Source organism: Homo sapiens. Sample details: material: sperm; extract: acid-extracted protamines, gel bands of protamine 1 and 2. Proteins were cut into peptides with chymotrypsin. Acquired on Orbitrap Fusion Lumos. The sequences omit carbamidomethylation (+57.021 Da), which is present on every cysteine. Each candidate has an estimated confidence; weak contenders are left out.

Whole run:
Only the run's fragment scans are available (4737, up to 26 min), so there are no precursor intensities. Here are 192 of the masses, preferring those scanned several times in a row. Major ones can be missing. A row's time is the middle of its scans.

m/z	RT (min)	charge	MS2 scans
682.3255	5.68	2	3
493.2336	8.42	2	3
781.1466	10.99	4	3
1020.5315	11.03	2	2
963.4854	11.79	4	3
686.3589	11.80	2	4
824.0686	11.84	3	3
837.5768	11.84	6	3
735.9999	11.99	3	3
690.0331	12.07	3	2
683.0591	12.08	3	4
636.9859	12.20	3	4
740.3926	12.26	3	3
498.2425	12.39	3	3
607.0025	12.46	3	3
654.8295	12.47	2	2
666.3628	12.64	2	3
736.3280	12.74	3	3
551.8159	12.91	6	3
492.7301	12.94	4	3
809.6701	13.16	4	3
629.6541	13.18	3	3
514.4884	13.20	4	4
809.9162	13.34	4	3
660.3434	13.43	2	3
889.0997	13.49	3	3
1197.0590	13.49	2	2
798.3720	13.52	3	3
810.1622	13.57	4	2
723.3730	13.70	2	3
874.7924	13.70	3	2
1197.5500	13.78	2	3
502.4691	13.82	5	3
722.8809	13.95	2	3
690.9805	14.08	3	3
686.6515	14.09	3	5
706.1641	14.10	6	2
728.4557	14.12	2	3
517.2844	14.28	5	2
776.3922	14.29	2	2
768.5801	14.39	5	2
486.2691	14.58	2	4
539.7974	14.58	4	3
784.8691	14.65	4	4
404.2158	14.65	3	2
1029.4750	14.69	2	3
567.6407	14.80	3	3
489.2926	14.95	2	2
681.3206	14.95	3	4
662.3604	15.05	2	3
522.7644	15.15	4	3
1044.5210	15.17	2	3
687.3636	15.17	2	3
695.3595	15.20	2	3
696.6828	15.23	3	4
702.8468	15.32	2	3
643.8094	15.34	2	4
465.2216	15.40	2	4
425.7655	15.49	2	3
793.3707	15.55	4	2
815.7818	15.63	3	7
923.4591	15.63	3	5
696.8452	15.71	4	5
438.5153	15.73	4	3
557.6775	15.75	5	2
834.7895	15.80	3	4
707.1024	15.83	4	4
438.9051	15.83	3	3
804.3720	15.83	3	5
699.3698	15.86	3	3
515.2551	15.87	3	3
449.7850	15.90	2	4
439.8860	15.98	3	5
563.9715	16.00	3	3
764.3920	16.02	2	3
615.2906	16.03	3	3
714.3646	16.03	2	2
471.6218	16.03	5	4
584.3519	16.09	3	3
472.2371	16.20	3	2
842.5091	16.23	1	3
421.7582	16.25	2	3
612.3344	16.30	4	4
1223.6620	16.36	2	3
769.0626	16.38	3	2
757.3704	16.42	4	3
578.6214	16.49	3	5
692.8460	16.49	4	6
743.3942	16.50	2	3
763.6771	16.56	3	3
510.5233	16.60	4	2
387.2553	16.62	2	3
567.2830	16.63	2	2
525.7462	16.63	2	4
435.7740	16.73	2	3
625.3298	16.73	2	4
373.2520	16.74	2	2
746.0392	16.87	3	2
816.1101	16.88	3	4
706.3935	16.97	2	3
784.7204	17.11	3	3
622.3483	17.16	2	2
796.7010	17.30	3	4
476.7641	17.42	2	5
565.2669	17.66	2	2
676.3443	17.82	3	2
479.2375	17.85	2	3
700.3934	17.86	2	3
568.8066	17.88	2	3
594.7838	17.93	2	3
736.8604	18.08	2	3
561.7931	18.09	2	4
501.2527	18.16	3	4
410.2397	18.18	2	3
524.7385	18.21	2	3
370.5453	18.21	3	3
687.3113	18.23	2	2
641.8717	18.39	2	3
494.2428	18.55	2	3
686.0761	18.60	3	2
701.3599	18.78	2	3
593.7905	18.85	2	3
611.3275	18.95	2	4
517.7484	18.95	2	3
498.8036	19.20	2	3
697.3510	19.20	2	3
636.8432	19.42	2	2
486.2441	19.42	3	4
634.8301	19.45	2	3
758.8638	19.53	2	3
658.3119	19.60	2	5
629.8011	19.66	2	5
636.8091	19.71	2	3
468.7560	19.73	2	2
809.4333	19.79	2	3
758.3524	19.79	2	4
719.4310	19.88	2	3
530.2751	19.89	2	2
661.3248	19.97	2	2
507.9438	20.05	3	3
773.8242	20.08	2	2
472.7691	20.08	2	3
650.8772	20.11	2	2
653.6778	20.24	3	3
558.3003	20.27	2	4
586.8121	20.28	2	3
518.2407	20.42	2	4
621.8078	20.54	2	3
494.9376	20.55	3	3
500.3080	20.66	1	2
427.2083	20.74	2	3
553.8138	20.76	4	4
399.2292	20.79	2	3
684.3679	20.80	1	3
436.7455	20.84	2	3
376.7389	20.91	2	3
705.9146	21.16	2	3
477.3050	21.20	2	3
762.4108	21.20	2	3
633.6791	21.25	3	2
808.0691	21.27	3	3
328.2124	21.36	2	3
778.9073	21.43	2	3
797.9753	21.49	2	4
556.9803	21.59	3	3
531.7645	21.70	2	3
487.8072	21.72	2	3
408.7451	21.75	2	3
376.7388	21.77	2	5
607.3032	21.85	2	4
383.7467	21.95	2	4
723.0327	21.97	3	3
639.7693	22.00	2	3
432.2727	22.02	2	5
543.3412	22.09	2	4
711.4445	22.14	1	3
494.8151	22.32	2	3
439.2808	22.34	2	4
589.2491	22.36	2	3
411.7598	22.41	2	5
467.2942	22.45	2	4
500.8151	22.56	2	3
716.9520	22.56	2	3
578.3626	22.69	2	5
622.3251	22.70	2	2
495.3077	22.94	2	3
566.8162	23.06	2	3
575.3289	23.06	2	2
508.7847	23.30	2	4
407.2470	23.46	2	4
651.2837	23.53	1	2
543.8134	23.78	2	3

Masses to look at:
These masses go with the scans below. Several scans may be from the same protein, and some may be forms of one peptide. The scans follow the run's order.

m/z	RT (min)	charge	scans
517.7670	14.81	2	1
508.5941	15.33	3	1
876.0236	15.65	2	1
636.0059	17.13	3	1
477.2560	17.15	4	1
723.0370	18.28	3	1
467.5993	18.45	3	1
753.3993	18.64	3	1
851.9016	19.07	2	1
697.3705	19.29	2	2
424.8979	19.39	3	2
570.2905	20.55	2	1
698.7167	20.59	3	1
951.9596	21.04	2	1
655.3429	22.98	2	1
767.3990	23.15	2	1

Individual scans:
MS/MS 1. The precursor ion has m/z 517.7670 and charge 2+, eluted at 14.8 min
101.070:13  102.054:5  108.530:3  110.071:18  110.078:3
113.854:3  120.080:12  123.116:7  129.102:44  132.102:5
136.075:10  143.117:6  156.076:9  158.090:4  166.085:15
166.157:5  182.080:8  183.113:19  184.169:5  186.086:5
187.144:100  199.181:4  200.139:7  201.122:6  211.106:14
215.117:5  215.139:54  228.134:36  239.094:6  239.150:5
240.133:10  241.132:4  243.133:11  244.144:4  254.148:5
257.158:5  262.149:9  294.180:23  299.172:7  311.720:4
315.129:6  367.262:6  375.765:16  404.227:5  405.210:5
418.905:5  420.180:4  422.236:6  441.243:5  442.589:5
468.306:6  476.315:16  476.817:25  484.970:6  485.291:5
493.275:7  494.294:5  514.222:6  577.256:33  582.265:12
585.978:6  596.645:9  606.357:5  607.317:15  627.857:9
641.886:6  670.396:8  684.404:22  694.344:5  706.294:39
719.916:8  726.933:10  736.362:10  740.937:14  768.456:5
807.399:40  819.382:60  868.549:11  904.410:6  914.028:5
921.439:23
Likeliest peptide: LNAENAQKF
ID confidence: confident, 99%
Protein: Ran-specific GTPase-activating protein (RANBP1, P43487)
Identified fragments: imm. Q at 101.070; imm. E at 102.054; imm. F at 120.080; y1 at 166.085; a2 at 200.139; b2-NH3 at 211.106; b2 at 228.134; y2 at 294.180; b3 at 299.172; NAE internal at 315.129; y3-H2O at 404.227; y3-NH3 at 405.210; y3 at 422.236; y4 at 493.275; y5 at 607.317; y6 at 736.362; y7 at 807.399; y8-NH3 at 904.410; y8 at 921.439

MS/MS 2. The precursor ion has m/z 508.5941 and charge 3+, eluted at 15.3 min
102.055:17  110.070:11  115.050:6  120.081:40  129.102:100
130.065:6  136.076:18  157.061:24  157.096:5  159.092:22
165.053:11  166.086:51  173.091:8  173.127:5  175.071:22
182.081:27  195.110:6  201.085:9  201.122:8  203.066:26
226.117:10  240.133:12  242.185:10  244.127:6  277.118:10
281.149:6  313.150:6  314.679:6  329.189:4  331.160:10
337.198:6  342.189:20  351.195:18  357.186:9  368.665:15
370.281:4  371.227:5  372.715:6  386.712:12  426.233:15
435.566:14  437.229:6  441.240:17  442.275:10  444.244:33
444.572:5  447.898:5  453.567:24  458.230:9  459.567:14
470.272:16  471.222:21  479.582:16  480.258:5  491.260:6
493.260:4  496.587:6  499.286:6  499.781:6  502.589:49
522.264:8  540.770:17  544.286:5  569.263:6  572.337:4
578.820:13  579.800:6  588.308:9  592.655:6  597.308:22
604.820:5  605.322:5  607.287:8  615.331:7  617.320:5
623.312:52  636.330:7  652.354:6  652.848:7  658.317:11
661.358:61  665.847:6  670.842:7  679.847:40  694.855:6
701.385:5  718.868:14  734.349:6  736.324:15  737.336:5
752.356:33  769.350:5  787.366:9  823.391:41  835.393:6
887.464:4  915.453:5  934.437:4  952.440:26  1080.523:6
Likeliest peptide: SDKLKEAETRAEF
ID confidence: confident, 99%
Protein: Tropomyosin alpha-1 chain (TPM1, P09493) (or a close relative)
Identified fragments: imm. E at 102.055; imm. F at 120.081; y1 at 166.086; EA-CO internal at 173.091; a2 at 175.071; EA internal at 201.085; b2 at 203.066; KL internal at 242.185; DK internal at 244.127; y2-H2O at 277.118; b3-H2O at 313.150; b3 at 331.160; b6-H2O^2 at 342.189; b6^2 at 351.195; RAE internal at 357.186; KLK internal at 370.281; LKE internal at 371.227; b7^2 at 386.712; b4-H2O at 426.233; y11^3 at 441.240; b4 at 444.244; y12^3 at 479.582; prec-H2O^3 at 502.589; y4 at 522.264; y9^2 at 540.770; b5 at 572.337; b10^2 at 579.800; y10-H2O^2 at 588.308; y10^2 at 597.308; b11^2 at 615.331; y5 at 623.312; y11-H2O^2 at 652.354; y11-NH3^2 at 652.848; y11^2 at 661.358; b12-H2O^2 at 670.842; b12^2 at 679.847; b6 at 701.385; y12^2 at 718.868; y6-H2O at 734.349; y6 at 752.356; y7 at 823.391; y8-H2O at 934.437; y8 at 952.440; y9 at 1080.523

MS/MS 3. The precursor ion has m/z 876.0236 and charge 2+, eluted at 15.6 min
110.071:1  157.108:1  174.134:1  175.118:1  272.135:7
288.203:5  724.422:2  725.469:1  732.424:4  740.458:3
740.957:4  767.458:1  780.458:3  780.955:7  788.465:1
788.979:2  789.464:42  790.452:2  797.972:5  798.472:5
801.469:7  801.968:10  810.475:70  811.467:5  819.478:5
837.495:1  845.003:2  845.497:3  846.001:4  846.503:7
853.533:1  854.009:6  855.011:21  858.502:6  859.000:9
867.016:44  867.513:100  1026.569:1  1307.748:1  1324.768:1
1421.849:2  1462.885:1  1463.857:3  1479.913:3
Likeliest peptide: RDNIQGITKPAIRRL
ID confidence: probable, 90%
Protein: Histone H4 (H4C1, P62805)
Identified fragments: b2 at 272.135; y2 at 288.203; b13^2 at 732.424; y13^2 at 740.458; y13^2+i at 740.957; y14-NH3^2 at 789.464; y14^2 at 797.972; y14^2+i at 798.472; b14-H2O^2 at 801.469; b14-NH3^2 at 801.968; b14^2 at 810.475; prec-H2O^2 at 867.016; prec-NH3^2 at 867.513; b9 at 1026.569; b12 at 1307.748; y13-NH3 at 1462.885; y13 at 1479.913

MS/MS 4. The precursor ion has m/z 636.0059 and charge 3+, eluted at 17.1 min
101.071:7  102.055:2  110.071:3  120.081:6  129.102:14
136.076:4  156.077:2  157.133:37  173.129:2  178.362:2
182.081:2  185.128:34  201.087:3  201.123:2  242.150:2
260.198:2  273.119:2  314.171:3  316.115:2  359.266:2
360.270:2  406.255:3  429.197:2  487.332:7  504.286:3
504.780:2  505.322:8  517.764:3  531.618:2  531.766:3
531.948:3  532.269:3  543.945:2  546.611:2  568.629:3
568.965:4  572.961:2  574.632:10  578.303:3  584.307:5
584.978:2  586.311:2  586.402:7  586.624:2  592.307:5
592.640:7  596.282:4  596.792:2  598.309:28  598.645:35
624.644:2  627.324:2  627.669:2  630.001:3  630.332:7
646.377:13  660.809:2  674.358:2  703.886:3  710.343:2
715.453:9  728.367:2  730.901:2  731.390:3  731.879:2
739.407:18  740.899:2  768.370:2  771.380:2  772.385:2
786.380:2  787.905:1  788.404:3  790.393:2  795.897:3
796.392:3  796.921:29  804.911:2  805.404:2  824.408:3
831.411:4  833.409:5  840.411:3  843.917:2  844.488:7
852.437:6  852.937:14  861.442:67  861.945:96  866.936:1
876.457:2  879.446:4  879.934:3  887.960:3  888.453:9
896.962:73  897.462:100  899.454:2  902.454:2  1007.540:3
Likeliest peptide: IAEDADRKYEEVARKL
ID confidence: confident, 99%
Protein: Tropomyosin alpha-1 chain (TPM1, P09493)
Identified fragments: imm. E at 102.055; imm. Y at 136.076; a2 at 157.133; b2 at 185.128; AE internal at 201.087; y2 at 260.198; b3 at 314.171; AED internal at 316.115; b4 at 429.197; y4 at 487.332; y8^2 at 504.286; y13^3 at 531.618; b9^2 at 531.766; y13^3+i at 531.948; b9^2+i at 532.269; y14^3 at 574.632; y5 at 586.402; b10^2 at 596.282; y15^3 at 598.309; y15^3+i at 598.645; prec-H2O^3 at 630.001; prec-NH3^3 at 630.332; y10^2 at 646.377; b11^2 at 660.809; y11^2 at 703.886; b12^2 at 710.343; y6 at 715.453; y12-NH3^2 at 730.901; y12^2 at 739.407; y13-H2O^2 at 787.905; y13-NH3^2 at 788.404; y13^2 at 796.921; y7 at 844.488; y14-H2O^2 at 852.437; y14-NH3^2 at 852.937; y14^2 at 861.442; y14^2+i at 861.945; b15-NH3^2 at 879.446; b15^2 at 887.960; y15-NH3^2 at 888.453; y15^2 at 896.962; y15^2+i at 897.462; b8 at 899.454; y8 at 1007.540

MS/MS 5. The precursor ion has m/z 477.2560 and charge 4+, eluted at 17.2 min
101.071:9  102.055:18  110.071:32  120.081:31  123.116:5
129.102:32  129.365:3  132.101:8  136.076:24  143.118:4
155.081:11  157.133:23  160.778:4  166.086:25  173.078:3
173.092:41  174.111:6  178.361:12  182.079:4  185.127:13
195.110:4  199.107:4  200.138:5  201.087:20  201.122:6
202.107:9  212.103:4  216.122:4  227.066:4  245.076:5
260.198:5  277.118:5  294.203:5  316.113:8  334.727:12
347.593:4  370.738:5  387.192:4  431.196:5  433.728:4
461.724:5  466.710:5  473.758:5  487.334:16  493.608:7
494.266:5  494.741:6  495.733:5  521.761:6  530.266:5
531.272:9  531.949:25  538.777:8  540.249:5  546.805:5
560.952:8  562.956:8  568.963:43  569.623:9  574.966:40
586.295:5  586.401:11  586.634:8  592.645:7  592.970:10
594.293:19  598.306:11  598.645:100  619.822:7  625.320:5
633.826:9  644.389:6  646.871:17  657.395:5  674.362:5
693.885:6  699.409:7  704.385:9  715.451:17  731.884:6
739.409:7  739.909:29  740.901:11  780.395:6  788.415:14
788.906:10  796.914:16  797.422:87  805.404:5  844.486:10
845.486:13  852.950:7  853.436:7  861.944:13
Same neutral mass as scan 4, at another charge and at about the same time. Shared peaks include that scan's y2, y4, y5, y6, y7, y12^2, y13^2 and y15^3.
Likeliest peptide: IAEDADRKYEEVARKL
ID confidence: confident, 99%
Protein: Tropomyosin alpha-1 chain (TPM1, P09493)
Identified fragments: imm. E at 102.055; y1 at 132.101; imm. Y at 136.076; a2 at 157.133; b2 at 185.127; y3-NH3^2 at 200.138; y2 at 260.198; y4 at 487.334; y5 at 586.401; y15^3 at 598.306; y6 at 715.451; y12^2 at 739.409; y13-NH3^2 at 788.415; y13^2 at 796.914; y7 at 844.486

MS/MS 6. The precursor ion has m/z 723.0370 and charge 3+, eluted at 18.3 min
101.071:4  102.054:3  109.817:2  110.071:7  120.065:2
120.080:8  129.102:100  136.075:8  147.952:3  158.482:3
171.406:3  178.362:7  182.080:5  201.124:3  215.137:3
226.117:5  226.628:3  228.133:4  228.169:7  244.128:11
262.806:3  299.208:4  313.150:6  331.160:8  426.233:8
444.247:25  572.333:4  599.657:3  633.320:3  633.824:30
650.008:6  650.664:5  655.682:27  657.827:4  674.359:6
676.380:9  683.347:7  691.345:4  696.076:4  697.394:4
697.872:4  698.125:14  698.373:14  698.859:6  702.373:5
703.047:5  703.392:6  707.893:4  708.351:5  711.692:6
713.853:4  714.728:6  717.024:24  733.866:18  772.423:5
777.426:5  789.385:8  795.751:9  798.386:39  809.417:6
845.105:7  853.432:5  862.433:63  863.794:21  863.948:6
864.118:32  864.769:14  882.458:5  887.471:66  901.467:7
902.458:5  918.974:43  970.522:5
Compared with scan 2, the neutral mass is about 643.33 Da heavier. Shared peaks include that scan's b3, b4 and b5. Shifted by that mass, divided by the ion's charge: that scan's y1 to 809.417 (y7 here), y9^2 to 862.433 (y15^2 here), y10^2 to 918.974 (y16^2 here), y11^3 to 655.682 (y17^3 here).
Likeliest peptide: SDKLKEAETRAEFAERSVT
ID confidence: confident, 99%
Protein: Tropomyosin alpha-1 chain (TPM1, P09493)
Identified fragments: y1-H2O at 102.054; y1 at 120.065; imm. F at 120.080; y2-H2O at 201.124; b3-H2O at 313.150; b3 at 331.160; b4-H2O at 426.233; b4 at 444.247; b5 at 572.333; y11^2 at 633.824; y17^3 at 655.682; prec-H2O^3 at 717.024; y13^2 at 733.866; b7 at 772.423; y14-H2O^2 at 789.385; y14^2 at 798.386; y7 at 809.417; b15^2 at 853.432; y15^2 at 862.433; b8 at 901.467; y16^2 at 918.974

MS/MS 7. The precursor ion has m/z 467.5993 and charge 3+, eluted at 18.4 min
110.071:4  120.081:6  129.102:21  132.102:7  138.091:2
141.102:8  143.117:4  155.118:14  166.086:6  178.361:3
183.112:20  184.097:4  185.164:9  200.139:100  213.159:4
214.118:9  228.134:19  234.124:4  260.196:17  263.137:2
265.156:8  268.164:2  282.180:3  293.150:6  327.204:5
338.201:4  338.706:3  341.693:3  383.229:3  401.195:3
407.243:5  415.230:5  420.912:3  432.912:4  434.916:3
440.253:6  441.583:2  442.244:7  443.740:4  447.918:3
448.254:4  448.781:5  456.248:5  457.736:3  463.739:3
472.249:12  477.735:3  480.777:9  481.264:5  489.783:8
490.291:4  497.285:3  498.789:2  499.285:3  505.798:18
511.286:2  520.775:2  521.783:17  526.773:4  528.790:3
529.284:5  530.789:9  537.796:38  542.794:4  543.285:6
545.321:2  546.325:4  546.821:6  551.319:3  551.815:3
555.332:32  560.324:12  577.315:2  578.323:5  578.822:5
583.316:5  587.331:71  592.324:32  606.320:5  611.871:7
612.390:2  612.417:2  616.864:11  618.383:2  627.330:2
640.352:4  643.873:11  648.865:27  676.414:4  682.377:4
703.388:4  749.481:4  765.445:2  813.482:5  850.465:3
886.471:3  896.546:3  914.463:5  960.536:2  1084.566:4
Likeliest peptide: NLVNFHRM(+15.99)IKL
ID confidence: confident, 98%
Protein: Phospholipase A2, membrane associated (PLA2G2A, P14555)
Identified fragments: imm. H at 110.071; imm. F at 120.081; y1 at 132.102; a2 at 200.139; b2 at 228.134; y2 at 260.196; b3 at 327.204; y5^2 at 338.706; y6^2 at 407.243; y7^2 at 480.777; y8-CH4SO^2 at 505.798; y8-NH3^2 at 529.284; y8^2 at 537.796; RM(+15.99)IK internal at 545.321; y9-CH4SO^2 at 555.332; y9-NH3^2 at 578.822; y9^2 at 587.331; y10-CH4SO^2 at 611.871; y5-CH4SO at 612.417; y10^2 at 643.873; y5 at 676.414; y6-CH4SO at 749.481; y6 at 813.482; y7-CH4SO at 896.546; y7 at 960.536

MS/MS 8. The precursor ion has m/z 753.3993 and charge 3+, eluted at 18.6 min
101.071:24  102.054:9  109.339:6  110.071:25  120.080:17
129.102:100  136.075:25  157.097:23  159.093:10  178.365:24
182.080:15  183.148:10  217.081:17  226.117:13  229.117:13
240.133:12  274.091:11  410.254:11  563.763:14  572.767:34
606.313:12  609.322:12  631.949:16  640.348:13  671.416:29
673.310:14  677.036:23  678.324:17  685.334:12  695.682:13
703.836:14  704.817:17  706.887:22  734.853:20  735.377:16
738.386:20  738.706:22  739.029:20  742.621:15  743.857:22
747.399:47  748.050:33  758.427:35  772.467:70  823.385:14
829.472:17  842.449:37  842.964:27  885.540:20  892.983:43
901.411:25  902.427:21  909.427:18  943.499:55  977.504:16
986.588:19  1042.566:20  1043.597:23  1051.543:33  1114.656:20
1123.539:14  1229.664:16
Likeliest peptide: NDSQRQATKDAGTITGLNVLR
ID confidence: probable, 90%
Protein: Heat shock-related 70 kDa protein 2 (HSPA2, P54652)
Identified fragments: imm. Q at 101.071; b10-H2O^2 at 563.763; b10^2 at 572.767; y6 at 671.416; y19^3 at 677.036; b13-H2O^2 at 678.324; b14-H2O^2 at 734.853; b14^2 at 743.857; prec-H2O^3 at 747.399; y7 at 772.467; y16^2 at 829.472; y8 at 885.540; b8 at 901.411; b19-NH3^2 at 977.504; y9 at 986.588; y10 at 1043.597; y11 at 1114.656; y12 at 1229.664

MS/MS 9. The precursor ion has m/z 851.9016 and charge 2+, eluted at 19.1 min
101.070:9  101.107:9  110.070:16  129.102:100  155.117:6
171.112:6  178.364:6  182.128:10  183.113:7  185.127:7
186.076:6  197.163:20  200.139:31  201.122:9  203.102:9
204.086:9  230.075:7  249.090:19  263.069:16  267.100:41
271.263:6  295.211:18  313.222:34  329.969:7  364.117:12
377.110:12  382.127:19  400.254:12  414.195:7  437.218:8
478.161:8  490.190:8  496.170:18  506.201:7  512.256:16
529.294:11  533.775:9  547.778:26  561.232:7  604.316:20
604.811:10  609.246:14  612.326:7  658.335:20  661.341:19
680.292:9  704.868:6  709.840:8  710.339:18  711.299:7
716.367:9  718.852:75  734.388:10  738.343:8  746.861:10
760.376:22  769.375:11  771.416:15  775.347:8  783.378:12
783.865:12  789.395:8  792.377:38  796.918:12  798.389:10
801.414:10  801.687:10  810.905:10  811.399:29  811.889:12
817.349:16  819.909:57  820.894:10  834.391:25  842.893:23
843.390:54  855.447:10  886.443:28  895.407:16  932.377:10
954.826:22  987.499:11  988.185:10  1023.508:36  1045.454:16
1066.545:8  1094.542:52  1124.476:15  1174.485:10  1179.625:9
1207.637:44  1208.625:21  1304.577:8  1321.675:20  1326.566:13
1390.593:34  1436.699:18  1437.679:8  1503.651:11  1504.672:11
Likeliest peptide: KAISEELDHALNDM(+15.99)T
ID confidence: confident, 99%
Protein: Tropomyosin alpha-1 chain (TPM1, P09493) (or a close relative)
Identified fragments: a1 at 101.107; imm. H at 110.070; b2-H2O at 182.128; b2-NH3 at 183.113; AI internal at 185.127; b2 at 200.139; IS internal at 201.122; y2-CH4SO at 203.102; ND internal at 230.075; y2-H2O at 249.090; DM(+15.99) internal at 263.069; y2 at 267.100; b3-H2O at 295.211; b3 at 313.222; y3-H2O at 364.117; NDM(+15.99) internal at 377.110; y3 at 382.127; b4 at 400.254; ALND internal at 414.195; y4-H2O at 478.161; y4 at 496.170; b9^2 at 512.256; b5 at 529.294; b10^2 at 547.778; b11^2 at 604.316; y5 at 609.246; b6 at 658.335; b12^2 at 661.341; y6 at 680.292; b13-H2O^2 at 709.840; b13-NH3^2 at 710.339; b13^2 at 718.852; b7 at 771.416; b14-H2O^2 at 783.378; b14-NH3^2 at 783.865; b14^2 at 792.377; y7 at 817.349; prec-H2O^2 at 842.893; prec-NH3^2 at 843.390; b8 at 886.443; y8 at 932.377; b9 at 1023.508; y9 at 1045.454; a10 at 1066.545; b10 at 1094.542; y10 at 1174.485; a11 at 1179.625; b11 at 1207.637; b12 at 1321.675; y12 at 1390.593; b13 at 1436.699; y13 at 1503.651

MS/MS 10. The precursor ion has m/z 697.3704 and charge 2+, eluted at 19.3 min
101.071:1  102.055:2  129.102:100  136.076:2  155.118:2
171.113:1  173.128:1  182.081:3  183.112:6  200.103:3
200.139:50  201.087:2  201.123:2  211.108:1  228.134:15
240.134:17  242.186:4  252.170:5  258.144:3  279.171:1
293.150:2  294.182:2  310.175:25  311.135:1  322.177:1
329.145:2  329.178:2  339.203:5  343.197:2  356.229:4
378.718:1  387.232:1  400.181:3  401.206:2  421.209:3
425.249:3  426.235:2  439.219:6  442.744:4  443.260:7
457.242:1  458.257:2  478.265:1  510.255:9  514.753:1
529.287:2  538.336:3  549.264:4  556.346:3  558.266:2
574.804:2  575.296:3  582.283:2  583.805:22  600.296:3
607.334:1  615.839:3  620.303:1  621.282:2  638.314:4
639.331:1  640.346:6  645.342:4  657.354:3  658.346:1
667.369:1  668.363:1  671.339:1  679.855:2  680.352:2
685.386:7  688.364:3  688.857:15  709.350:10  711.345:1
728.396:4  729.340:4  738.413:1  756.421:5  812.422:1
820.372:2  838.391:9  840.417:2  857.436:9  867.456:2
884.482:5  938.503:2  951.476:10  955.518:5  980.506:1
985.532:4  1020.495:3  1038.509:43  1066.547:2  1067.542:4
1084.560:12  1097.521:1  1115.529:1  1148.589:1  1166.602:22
Likeliest peptide: NLKSLEAQAEKY
ID confidence: confident, 99%
Protein: Tropomyosin alpha-1 chain (TPM1, P09493) (or a close relative)
Identified fragments: imm. Q at 101.071; imm. E at 102.055; imm. Y at 136.076; SL-CO internal at 173.128; y1 at 182.081; SL-H2O internal at 183.112; AQ internal at 200.103; a2 at 200.139; EA internal at 201.087; SL internal at 201.123; b2-NH3 at 211.108; b2 at 228.134; EK-H2O internal at 240.134; LK internal at 242.186; EK internal at 258.144; y2-NH3 at 293.150; y2 at 310.175; EAQ-H2O internal at 311.135; EAQ internal at 329.145; AEK internal at 329.178; b3-NH3 at 339.203; b6^2 at 343.197; b3 at 356.229; b7^2 at 378.718; EAQA internal at 400.181; y3-H2O at 421.209; b4-H2O at 425.249; b4-NH3 at 426.235; y3 at 439.219; b8^2 at 442.744; b4 at 443.260; QAEK internal at 457.242; KSLE internal at 458.257; b9^2 at 478.265; y4 at 510.255; b5-H2O at 538.336; b5 at 556.346; y10-H2O^2 at 574.804; y10-NH3^2 at 575.296; y10^2 at 583.805; y5-H2O at 620.303; y5-NH3 at 621.282; y5 at 638.314; y11^2 at 640.346; b6-NH3 at 668.363; b6 at 685.386; prec-H2O^2 at 688.364; prec-NH3^2 at 688.857; y6 at 709.350; b7-H2O at 738.413; b7 at 756.421; y7 at 838.391; b8-NH3 at 867.456; b8 at 884.482; y8 at 951.476; b9 at 955.518; y9-H2O at 1020.495; y9 at 1038.509; b10-H2O at 1066.547; b10-NH3 at 1067.542; b10 at 1084.560; y10-H2O at 1148.589; y10 at 1166.602

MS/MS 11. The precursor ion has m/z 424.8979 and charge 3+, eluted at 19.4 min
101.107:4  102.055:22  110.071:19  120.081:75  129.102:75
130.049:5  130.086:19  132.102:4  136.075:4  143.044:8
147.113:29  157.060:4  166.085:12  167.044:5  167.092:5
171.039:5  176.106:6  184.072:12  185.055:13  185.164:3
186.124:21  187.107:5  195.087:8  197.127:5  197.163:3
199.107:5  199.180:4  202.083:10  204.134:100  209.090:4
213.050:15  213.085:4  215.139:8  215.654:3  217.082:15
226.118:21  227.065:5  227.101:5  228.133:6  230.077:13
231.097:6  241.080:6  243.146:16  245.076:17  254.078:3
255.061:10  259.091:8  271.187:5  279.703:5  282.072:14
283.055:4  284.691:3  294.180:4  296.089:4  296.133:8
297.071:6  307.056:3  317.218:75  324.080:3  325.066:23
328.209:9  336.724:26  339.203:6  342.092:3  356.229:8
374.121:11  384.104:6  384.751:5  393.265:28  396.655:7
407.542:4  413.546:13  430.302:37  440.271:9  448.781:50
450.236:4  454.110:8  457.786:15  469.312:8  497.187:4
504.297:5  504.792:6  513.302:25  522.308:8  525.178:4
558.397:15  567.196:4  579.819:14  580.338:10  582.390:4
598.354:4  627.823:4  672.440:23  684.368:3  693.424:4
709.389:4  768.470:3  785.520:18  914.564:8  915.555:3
Likeliest peptide: no reliable match

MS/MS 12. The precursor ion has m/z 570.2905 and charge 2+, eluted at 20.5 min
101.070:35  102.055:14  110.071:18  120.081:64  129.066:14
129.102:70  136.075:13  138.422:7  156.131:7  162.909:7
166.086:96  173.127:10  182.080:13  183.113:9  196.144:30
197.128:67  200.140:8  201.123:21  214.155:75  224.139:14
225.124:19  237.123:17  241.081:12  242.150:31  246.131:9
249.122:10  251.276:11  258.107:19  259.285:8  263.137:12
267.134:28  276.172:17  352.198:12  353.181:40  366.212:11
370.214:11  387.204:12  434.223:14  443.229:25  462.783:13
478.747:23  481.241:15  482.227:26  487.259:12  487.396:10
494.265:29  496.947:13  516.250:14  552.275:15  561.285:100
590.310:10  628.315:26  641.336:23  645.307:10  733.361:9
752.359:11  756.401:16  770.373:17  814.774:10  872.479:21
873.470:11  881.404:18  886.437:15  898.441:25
Likeliest peptide: QIQEFKEAF
ID confidence: confident, 99%
Protein: Myosin regulatory light chain 11 (MYL11, Q96A32) (or a close relative)
Identified fragments: a1 at 101.070; imm. E at 102.055; imm. F at 120.081; y1 at 166.086; a2 at 214.155; b2-H2O at 224.139; b2-NH3 at 225.124; y2 at 237.123; b2 at 242.150; FK internal at 276.172; b3-H2O at 352.198; b3-NH3 at 353.181; b3 at 370.214; b7-H2O^2 at 443.229; b8-H2O^2 at 478.747; b4-H2O at 481.241; b4-NH3 at 482.227; y4 at 494.265; prec-H2O^2 at 561.285; b5-H2O at 628.315; y5 at 641.336; y6-H2O at 752.359; b6-H2O at 756.401; y6 at 770.373; y7-NH3 at 881.404; b7-NH3 at 886.437; y7 at 898.441

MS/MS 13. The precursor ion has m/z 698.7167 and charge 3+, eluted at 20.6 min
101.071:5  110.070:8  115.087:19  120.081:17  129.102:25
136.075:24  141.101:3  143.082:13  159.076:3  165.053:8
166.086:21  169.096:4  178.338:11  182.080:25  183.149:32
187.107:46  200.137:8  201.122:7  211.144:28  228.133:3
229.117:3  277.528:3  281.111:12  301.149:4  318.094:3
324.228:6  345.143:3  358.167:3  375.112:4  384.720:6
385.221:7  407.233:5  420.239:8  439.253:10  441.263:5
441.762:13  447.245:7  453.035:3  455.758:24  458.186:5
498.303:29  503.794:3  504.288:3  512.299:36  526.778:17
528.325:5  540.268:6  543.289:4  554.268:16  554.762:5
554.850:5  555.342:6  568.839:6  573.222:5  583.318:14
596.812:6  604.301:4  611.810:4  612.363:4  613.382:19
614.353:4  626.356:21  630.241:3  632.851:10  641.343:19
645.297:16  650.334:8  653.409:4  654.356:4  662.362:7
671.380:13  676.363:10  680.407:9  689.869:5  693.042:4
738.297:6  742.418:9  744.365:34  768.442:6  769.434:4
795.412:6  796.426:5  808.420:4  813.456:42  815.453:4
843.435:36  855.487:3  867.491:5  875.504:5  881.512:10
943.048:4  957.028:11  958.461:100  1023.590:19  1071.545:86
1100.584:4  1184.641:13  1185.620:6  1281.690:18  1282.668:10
Likeliest peptide: AAKNKTGAAPIIDVVRSGYY
ID confidence: confident, 99%
Protein: Large ribosomal subunit protein uL15 (RPL27A, P46776)
Identified fragments: a2 at 115.087; imm. Y at 136.075; AP-CO internal at 141.101; b2 at 143.082; TG internal at 159.076; AP internal at 169.096; y1 at 182.080; PI-CO internal at 183.149; AK internal at 200.137; ID-CO internal at 201.122; PI internal at 211.144; ID internal at 229.117; TGAA internal at 301.149; PII internal at 324.228; y2 at 345.143; b4 at 385.221; b9^2 at 407.233; PIID internal at 439.253; b10-NH3^2 at 447.245; b10^2 at 455.758; b11^2 at 512.299; b12^2 at 568.839; b6 at 614.353; b13^2 at 626.356; y11^2 at 641.343; y5 at 645.297; b7-NH3 at 654.356; b7 at 671.380; prec-NH3^3 at 693.042; b8 at 742.418; y6 at 744.365; b9-NH3 at 796.426; b9 at 813.456; y7 at 843.435; b18^2 at 875.504; b19^2 at 957.028; y8 at 958.461; b11 at 1023.590; y9 at 1071.545; y11 at 1281.690

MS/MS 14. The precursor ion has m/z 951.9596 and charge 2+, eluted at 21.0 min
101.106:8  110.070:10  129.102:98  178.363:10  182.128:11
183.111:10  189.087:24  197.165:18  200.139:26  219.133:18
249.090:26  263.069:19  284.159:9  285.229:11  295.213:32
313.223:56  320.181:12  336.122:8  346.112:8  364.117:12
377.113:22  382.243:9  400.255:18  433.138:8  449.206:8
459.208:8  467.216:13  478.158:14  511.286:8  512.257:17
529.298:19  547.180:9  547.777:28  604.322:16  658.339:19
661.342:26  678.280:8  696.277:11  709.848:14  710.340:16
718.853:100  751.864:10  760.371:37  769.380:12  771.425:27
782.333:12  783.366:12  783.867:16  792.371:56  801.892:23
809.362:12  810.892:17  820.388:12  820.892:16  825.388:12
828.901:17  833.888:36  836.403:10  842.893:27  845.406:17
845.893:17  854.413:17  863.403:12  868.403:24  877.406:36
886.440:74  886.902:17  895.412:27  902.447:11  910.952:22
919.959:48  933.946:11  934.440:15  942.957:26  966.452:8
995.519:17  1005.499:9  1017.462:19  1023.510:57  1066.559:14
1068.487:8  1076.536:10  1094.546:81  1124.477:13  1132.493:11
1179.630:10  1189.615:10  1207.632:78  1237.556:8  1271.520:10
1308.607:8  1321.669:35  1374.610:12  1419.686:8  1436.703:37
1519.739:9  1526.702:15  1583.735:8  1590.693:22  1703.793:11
Relative to scan 9, the neutral mass is about 200.12 Da heavier. The peaks in common include scan 9's b10^2, b11, b11^2, b12, b12^2, b13, b13^2 and b14^2. Shifted by that mass: scan 9's y2 to 467.216 (y4 here), y5 to 809.362 (y7 here), y7 to 1017.462 (y9 here), y8 to 1132.493 (y10 here), y10 to 1374.610 (y12 here).
Likeliest peptide: KAISEELDHALNDM(+15.99)TSI
ID confidence: confident, 99%
Protein: Tropomyosin alpha-1 chain (TPM1, P09493) (or a close relative)
Identified fragments: a1 at 101.106; imm. H at 110.070; b2-H2O at 182.128; b2-NH3 at 183.111; TS internal at 189.087; b2 at 200.139; y2 at 219.133; M(+15.99)T internal at 249.090; DM(+15.99) internal at 263.069; a3 at 285.229; b3-H2O at 295.213; b3 at 313.223; y3 at 320.181; M(+15.99)TS internal at 336.122; DM(+15.99)T internal at 364.117; NDM(+15.99) internal at 377.113; b4-H2O at 382.243; b4 at 400.255; y4-H2O at 449.206; ISEE internal at 459.208; y4 at 467.216; NDM(+15.99)T internal at 478.158; b5-H2O at 511.286; b9^2 at 512.257; b5 at 529.298; b10^2 at 547.777; b11^2 at 604.322; b6 at 658.339; b12^2 at 661.342; y6-H2O at 678.280; b13-H2O^2 at 709.848; b13-NH3^2 at 710.340; b13^2 at 718.853; b7 at 771.425; b14-H2O^2 at 783.366; b14-H2O^2+i at 783.867; b14^2 at 792.371; y7 at 809.362; b15-H2O^2 at 833.888; b15^2 at 842.893; b16-H2O^2 at 877.406; prec-CH4SO^2 at 919.959; prec-H2O^2 at 942.957; a9 at 995.519; b9-H2O at 1005.499; y9 at 1017.462; b9 at 1023.510; y10-CH4SO at 1068.487; b10-H2O at 1076.536; b10 at 1094.546; y10 at 1132.493; a11 at 1179.630; b11-H2O at 1189.615; b11 at 1207.632; b12 at 1321.669; y12 at 1374.610; b13-NH3 at 1419.686; b13 at 1436.703; b14-CH4SO at 1519.739; y14-CH4SO at 1526.702; b14 at 1583.735; y14 at 1590.693; y15 at 1703.793

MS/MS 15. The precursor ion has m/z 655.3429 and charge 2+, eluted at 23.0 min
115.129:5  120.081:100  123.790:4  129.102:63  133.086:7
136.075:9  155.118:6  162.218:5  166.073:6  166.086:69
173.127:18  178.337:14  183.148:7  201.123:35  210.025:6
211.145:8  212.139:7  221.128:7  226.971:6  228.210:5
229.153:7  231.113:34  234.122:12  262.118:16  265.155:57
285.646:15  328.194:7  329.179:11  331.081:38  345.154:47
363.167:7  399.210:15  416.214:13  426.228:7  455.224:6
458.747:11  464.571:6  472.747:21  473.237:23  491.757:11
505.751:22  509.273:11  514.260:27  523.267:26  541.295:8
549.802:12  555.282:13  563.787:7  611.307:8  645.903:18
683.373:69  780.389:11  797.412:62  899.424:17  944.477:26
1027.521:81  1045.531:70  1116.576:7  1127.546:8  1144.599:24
Likeliest peptide: KEASGPINFTVF
ID confidence: confident, 99%
Protein: Myosin regulatory light chain 11 (MYL11, Q96A32)
Identified fragments: imm. F at 120.081; y1 at 166.086; TV-CO internal at 173.127; PI-CO internal at 183.148; TV internal at 201.123; PI internal at 211.145; NF-CO internal at 234.122; NF internal at 262.118; y2 at 265.155; b6^2 at 285.646; b3 at 329.179; NFT-H2O internal at 345.154; NFT internal at 363.167; b8^2 at 399.210; b4 at 416.214; b5-H2O at 455.224; b9^2 at 472.747; b5 at 473.237; b10-H2O^2 at 514.260; b10^2 at 523.267; b7 at 683.373; b8-NH3 at 780.389; b8 at 797.412; b9 at 944.477; b10-H2O at 1027.521; b10 at 1045.531; b11 at 1144.599

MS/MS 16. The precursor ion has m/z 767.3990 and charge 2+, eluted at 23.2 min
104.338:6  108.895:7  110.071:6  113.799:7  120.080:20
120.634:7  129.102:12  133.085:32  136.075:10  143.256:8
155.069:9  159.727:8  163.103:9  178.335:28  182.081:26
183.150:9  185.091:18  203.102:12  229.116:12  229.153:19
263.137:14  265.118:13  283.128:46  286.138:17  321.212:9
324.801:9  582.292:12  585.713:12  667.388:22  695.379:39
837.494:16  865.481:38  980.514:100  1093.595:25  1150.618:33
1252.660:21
Likeliest peptide: (+42.01)-SARGPAIGIDLGTTY
ID confidence: confident, 99%
Protein: Heat shock-related 70 kDa protein 2 (HSPA2, P54652)
Identified fragments: imm. Y at 136.075; y1 at 182.081; TT-H2O internal at 185.091; TT internal at 203.102; ID internal at 229.116; y2-H2O at 265.118; y2 at 283.128; GID internal at 286.138; b6 at 582.292; a7 at 667.388; b7 at 695.379; a9 at 837.494; b9 at 865.481; b10 at 980.514; b11 at 1093.595; b12 at 1150.618

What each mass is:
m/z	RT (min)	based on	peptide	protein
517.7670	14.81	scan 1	LNAENAQKF	RANBP1
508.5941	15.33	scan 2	SDKLKEAETRAEF	TPM1 (or a close relative)
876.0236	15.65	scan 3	RDNIQGITKPAIRRL	H4C1
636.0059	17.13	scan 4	IAEDADRKYEEVARKL	TPM1
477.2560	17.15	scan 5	IAEDADRKYEEVARKL	TPM1
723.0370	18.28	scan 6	SDKLKEAETRAEFAERSVT	TPM1
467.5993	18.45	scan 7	NLVNFHRM(+15.99)IKL	PLA2G2A
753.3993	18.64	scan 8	NDSQRQATKDAGTITGLNVLR	HSPA2
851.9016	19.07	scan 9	KAISEELDHALNDM(+15.99)T	TPM1 (or a close relative)
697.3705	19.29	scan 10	NLKSLEAQAEKY	TPM1 (or a close relative)
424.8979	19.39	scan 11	unknown	-
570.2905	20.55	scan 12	QIQEFKEAF	MYL11 (or a close relative)
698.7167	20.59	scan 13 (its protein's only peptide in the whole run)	AAKNKTGAAPIIDVVRSGYY	RPL27A (rests on one peptide)
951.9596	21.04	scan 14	KAISEELDHALNDM(+15.99)TSI	TPM1 (or a close relative)
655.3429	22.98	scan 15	KEASGPINFTVF	MYL11
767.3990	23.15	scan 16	(+42.01)-SARGPAIGIDLGTTY	HSPA2

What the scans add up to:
- Scans 2, 4, 5, 6, 9, 10 and 14: 6 peptides of Tropomyosin alpha-1 chain (TPM1, P09493). These scans cover residues 154-169, 203-214, 229-247 and 268-284 of its 284 residues. 4 of the peptides could also come from a close relative.
- Scans 8 and 16: 2 peptides of Heat shock-related 70 kDa protein 2 (HSPA2, P54652). These scans cover residues 2-16 and 152-172 of its 639 residues.
- Scans 12 and 15: 2 peptides of Myosin regulatory light chain 11 (MYL11, Q96A32). These scans cover residues 26-34 and 72-83 of its 169 residues. 1 of the peptides could also come from a close relative.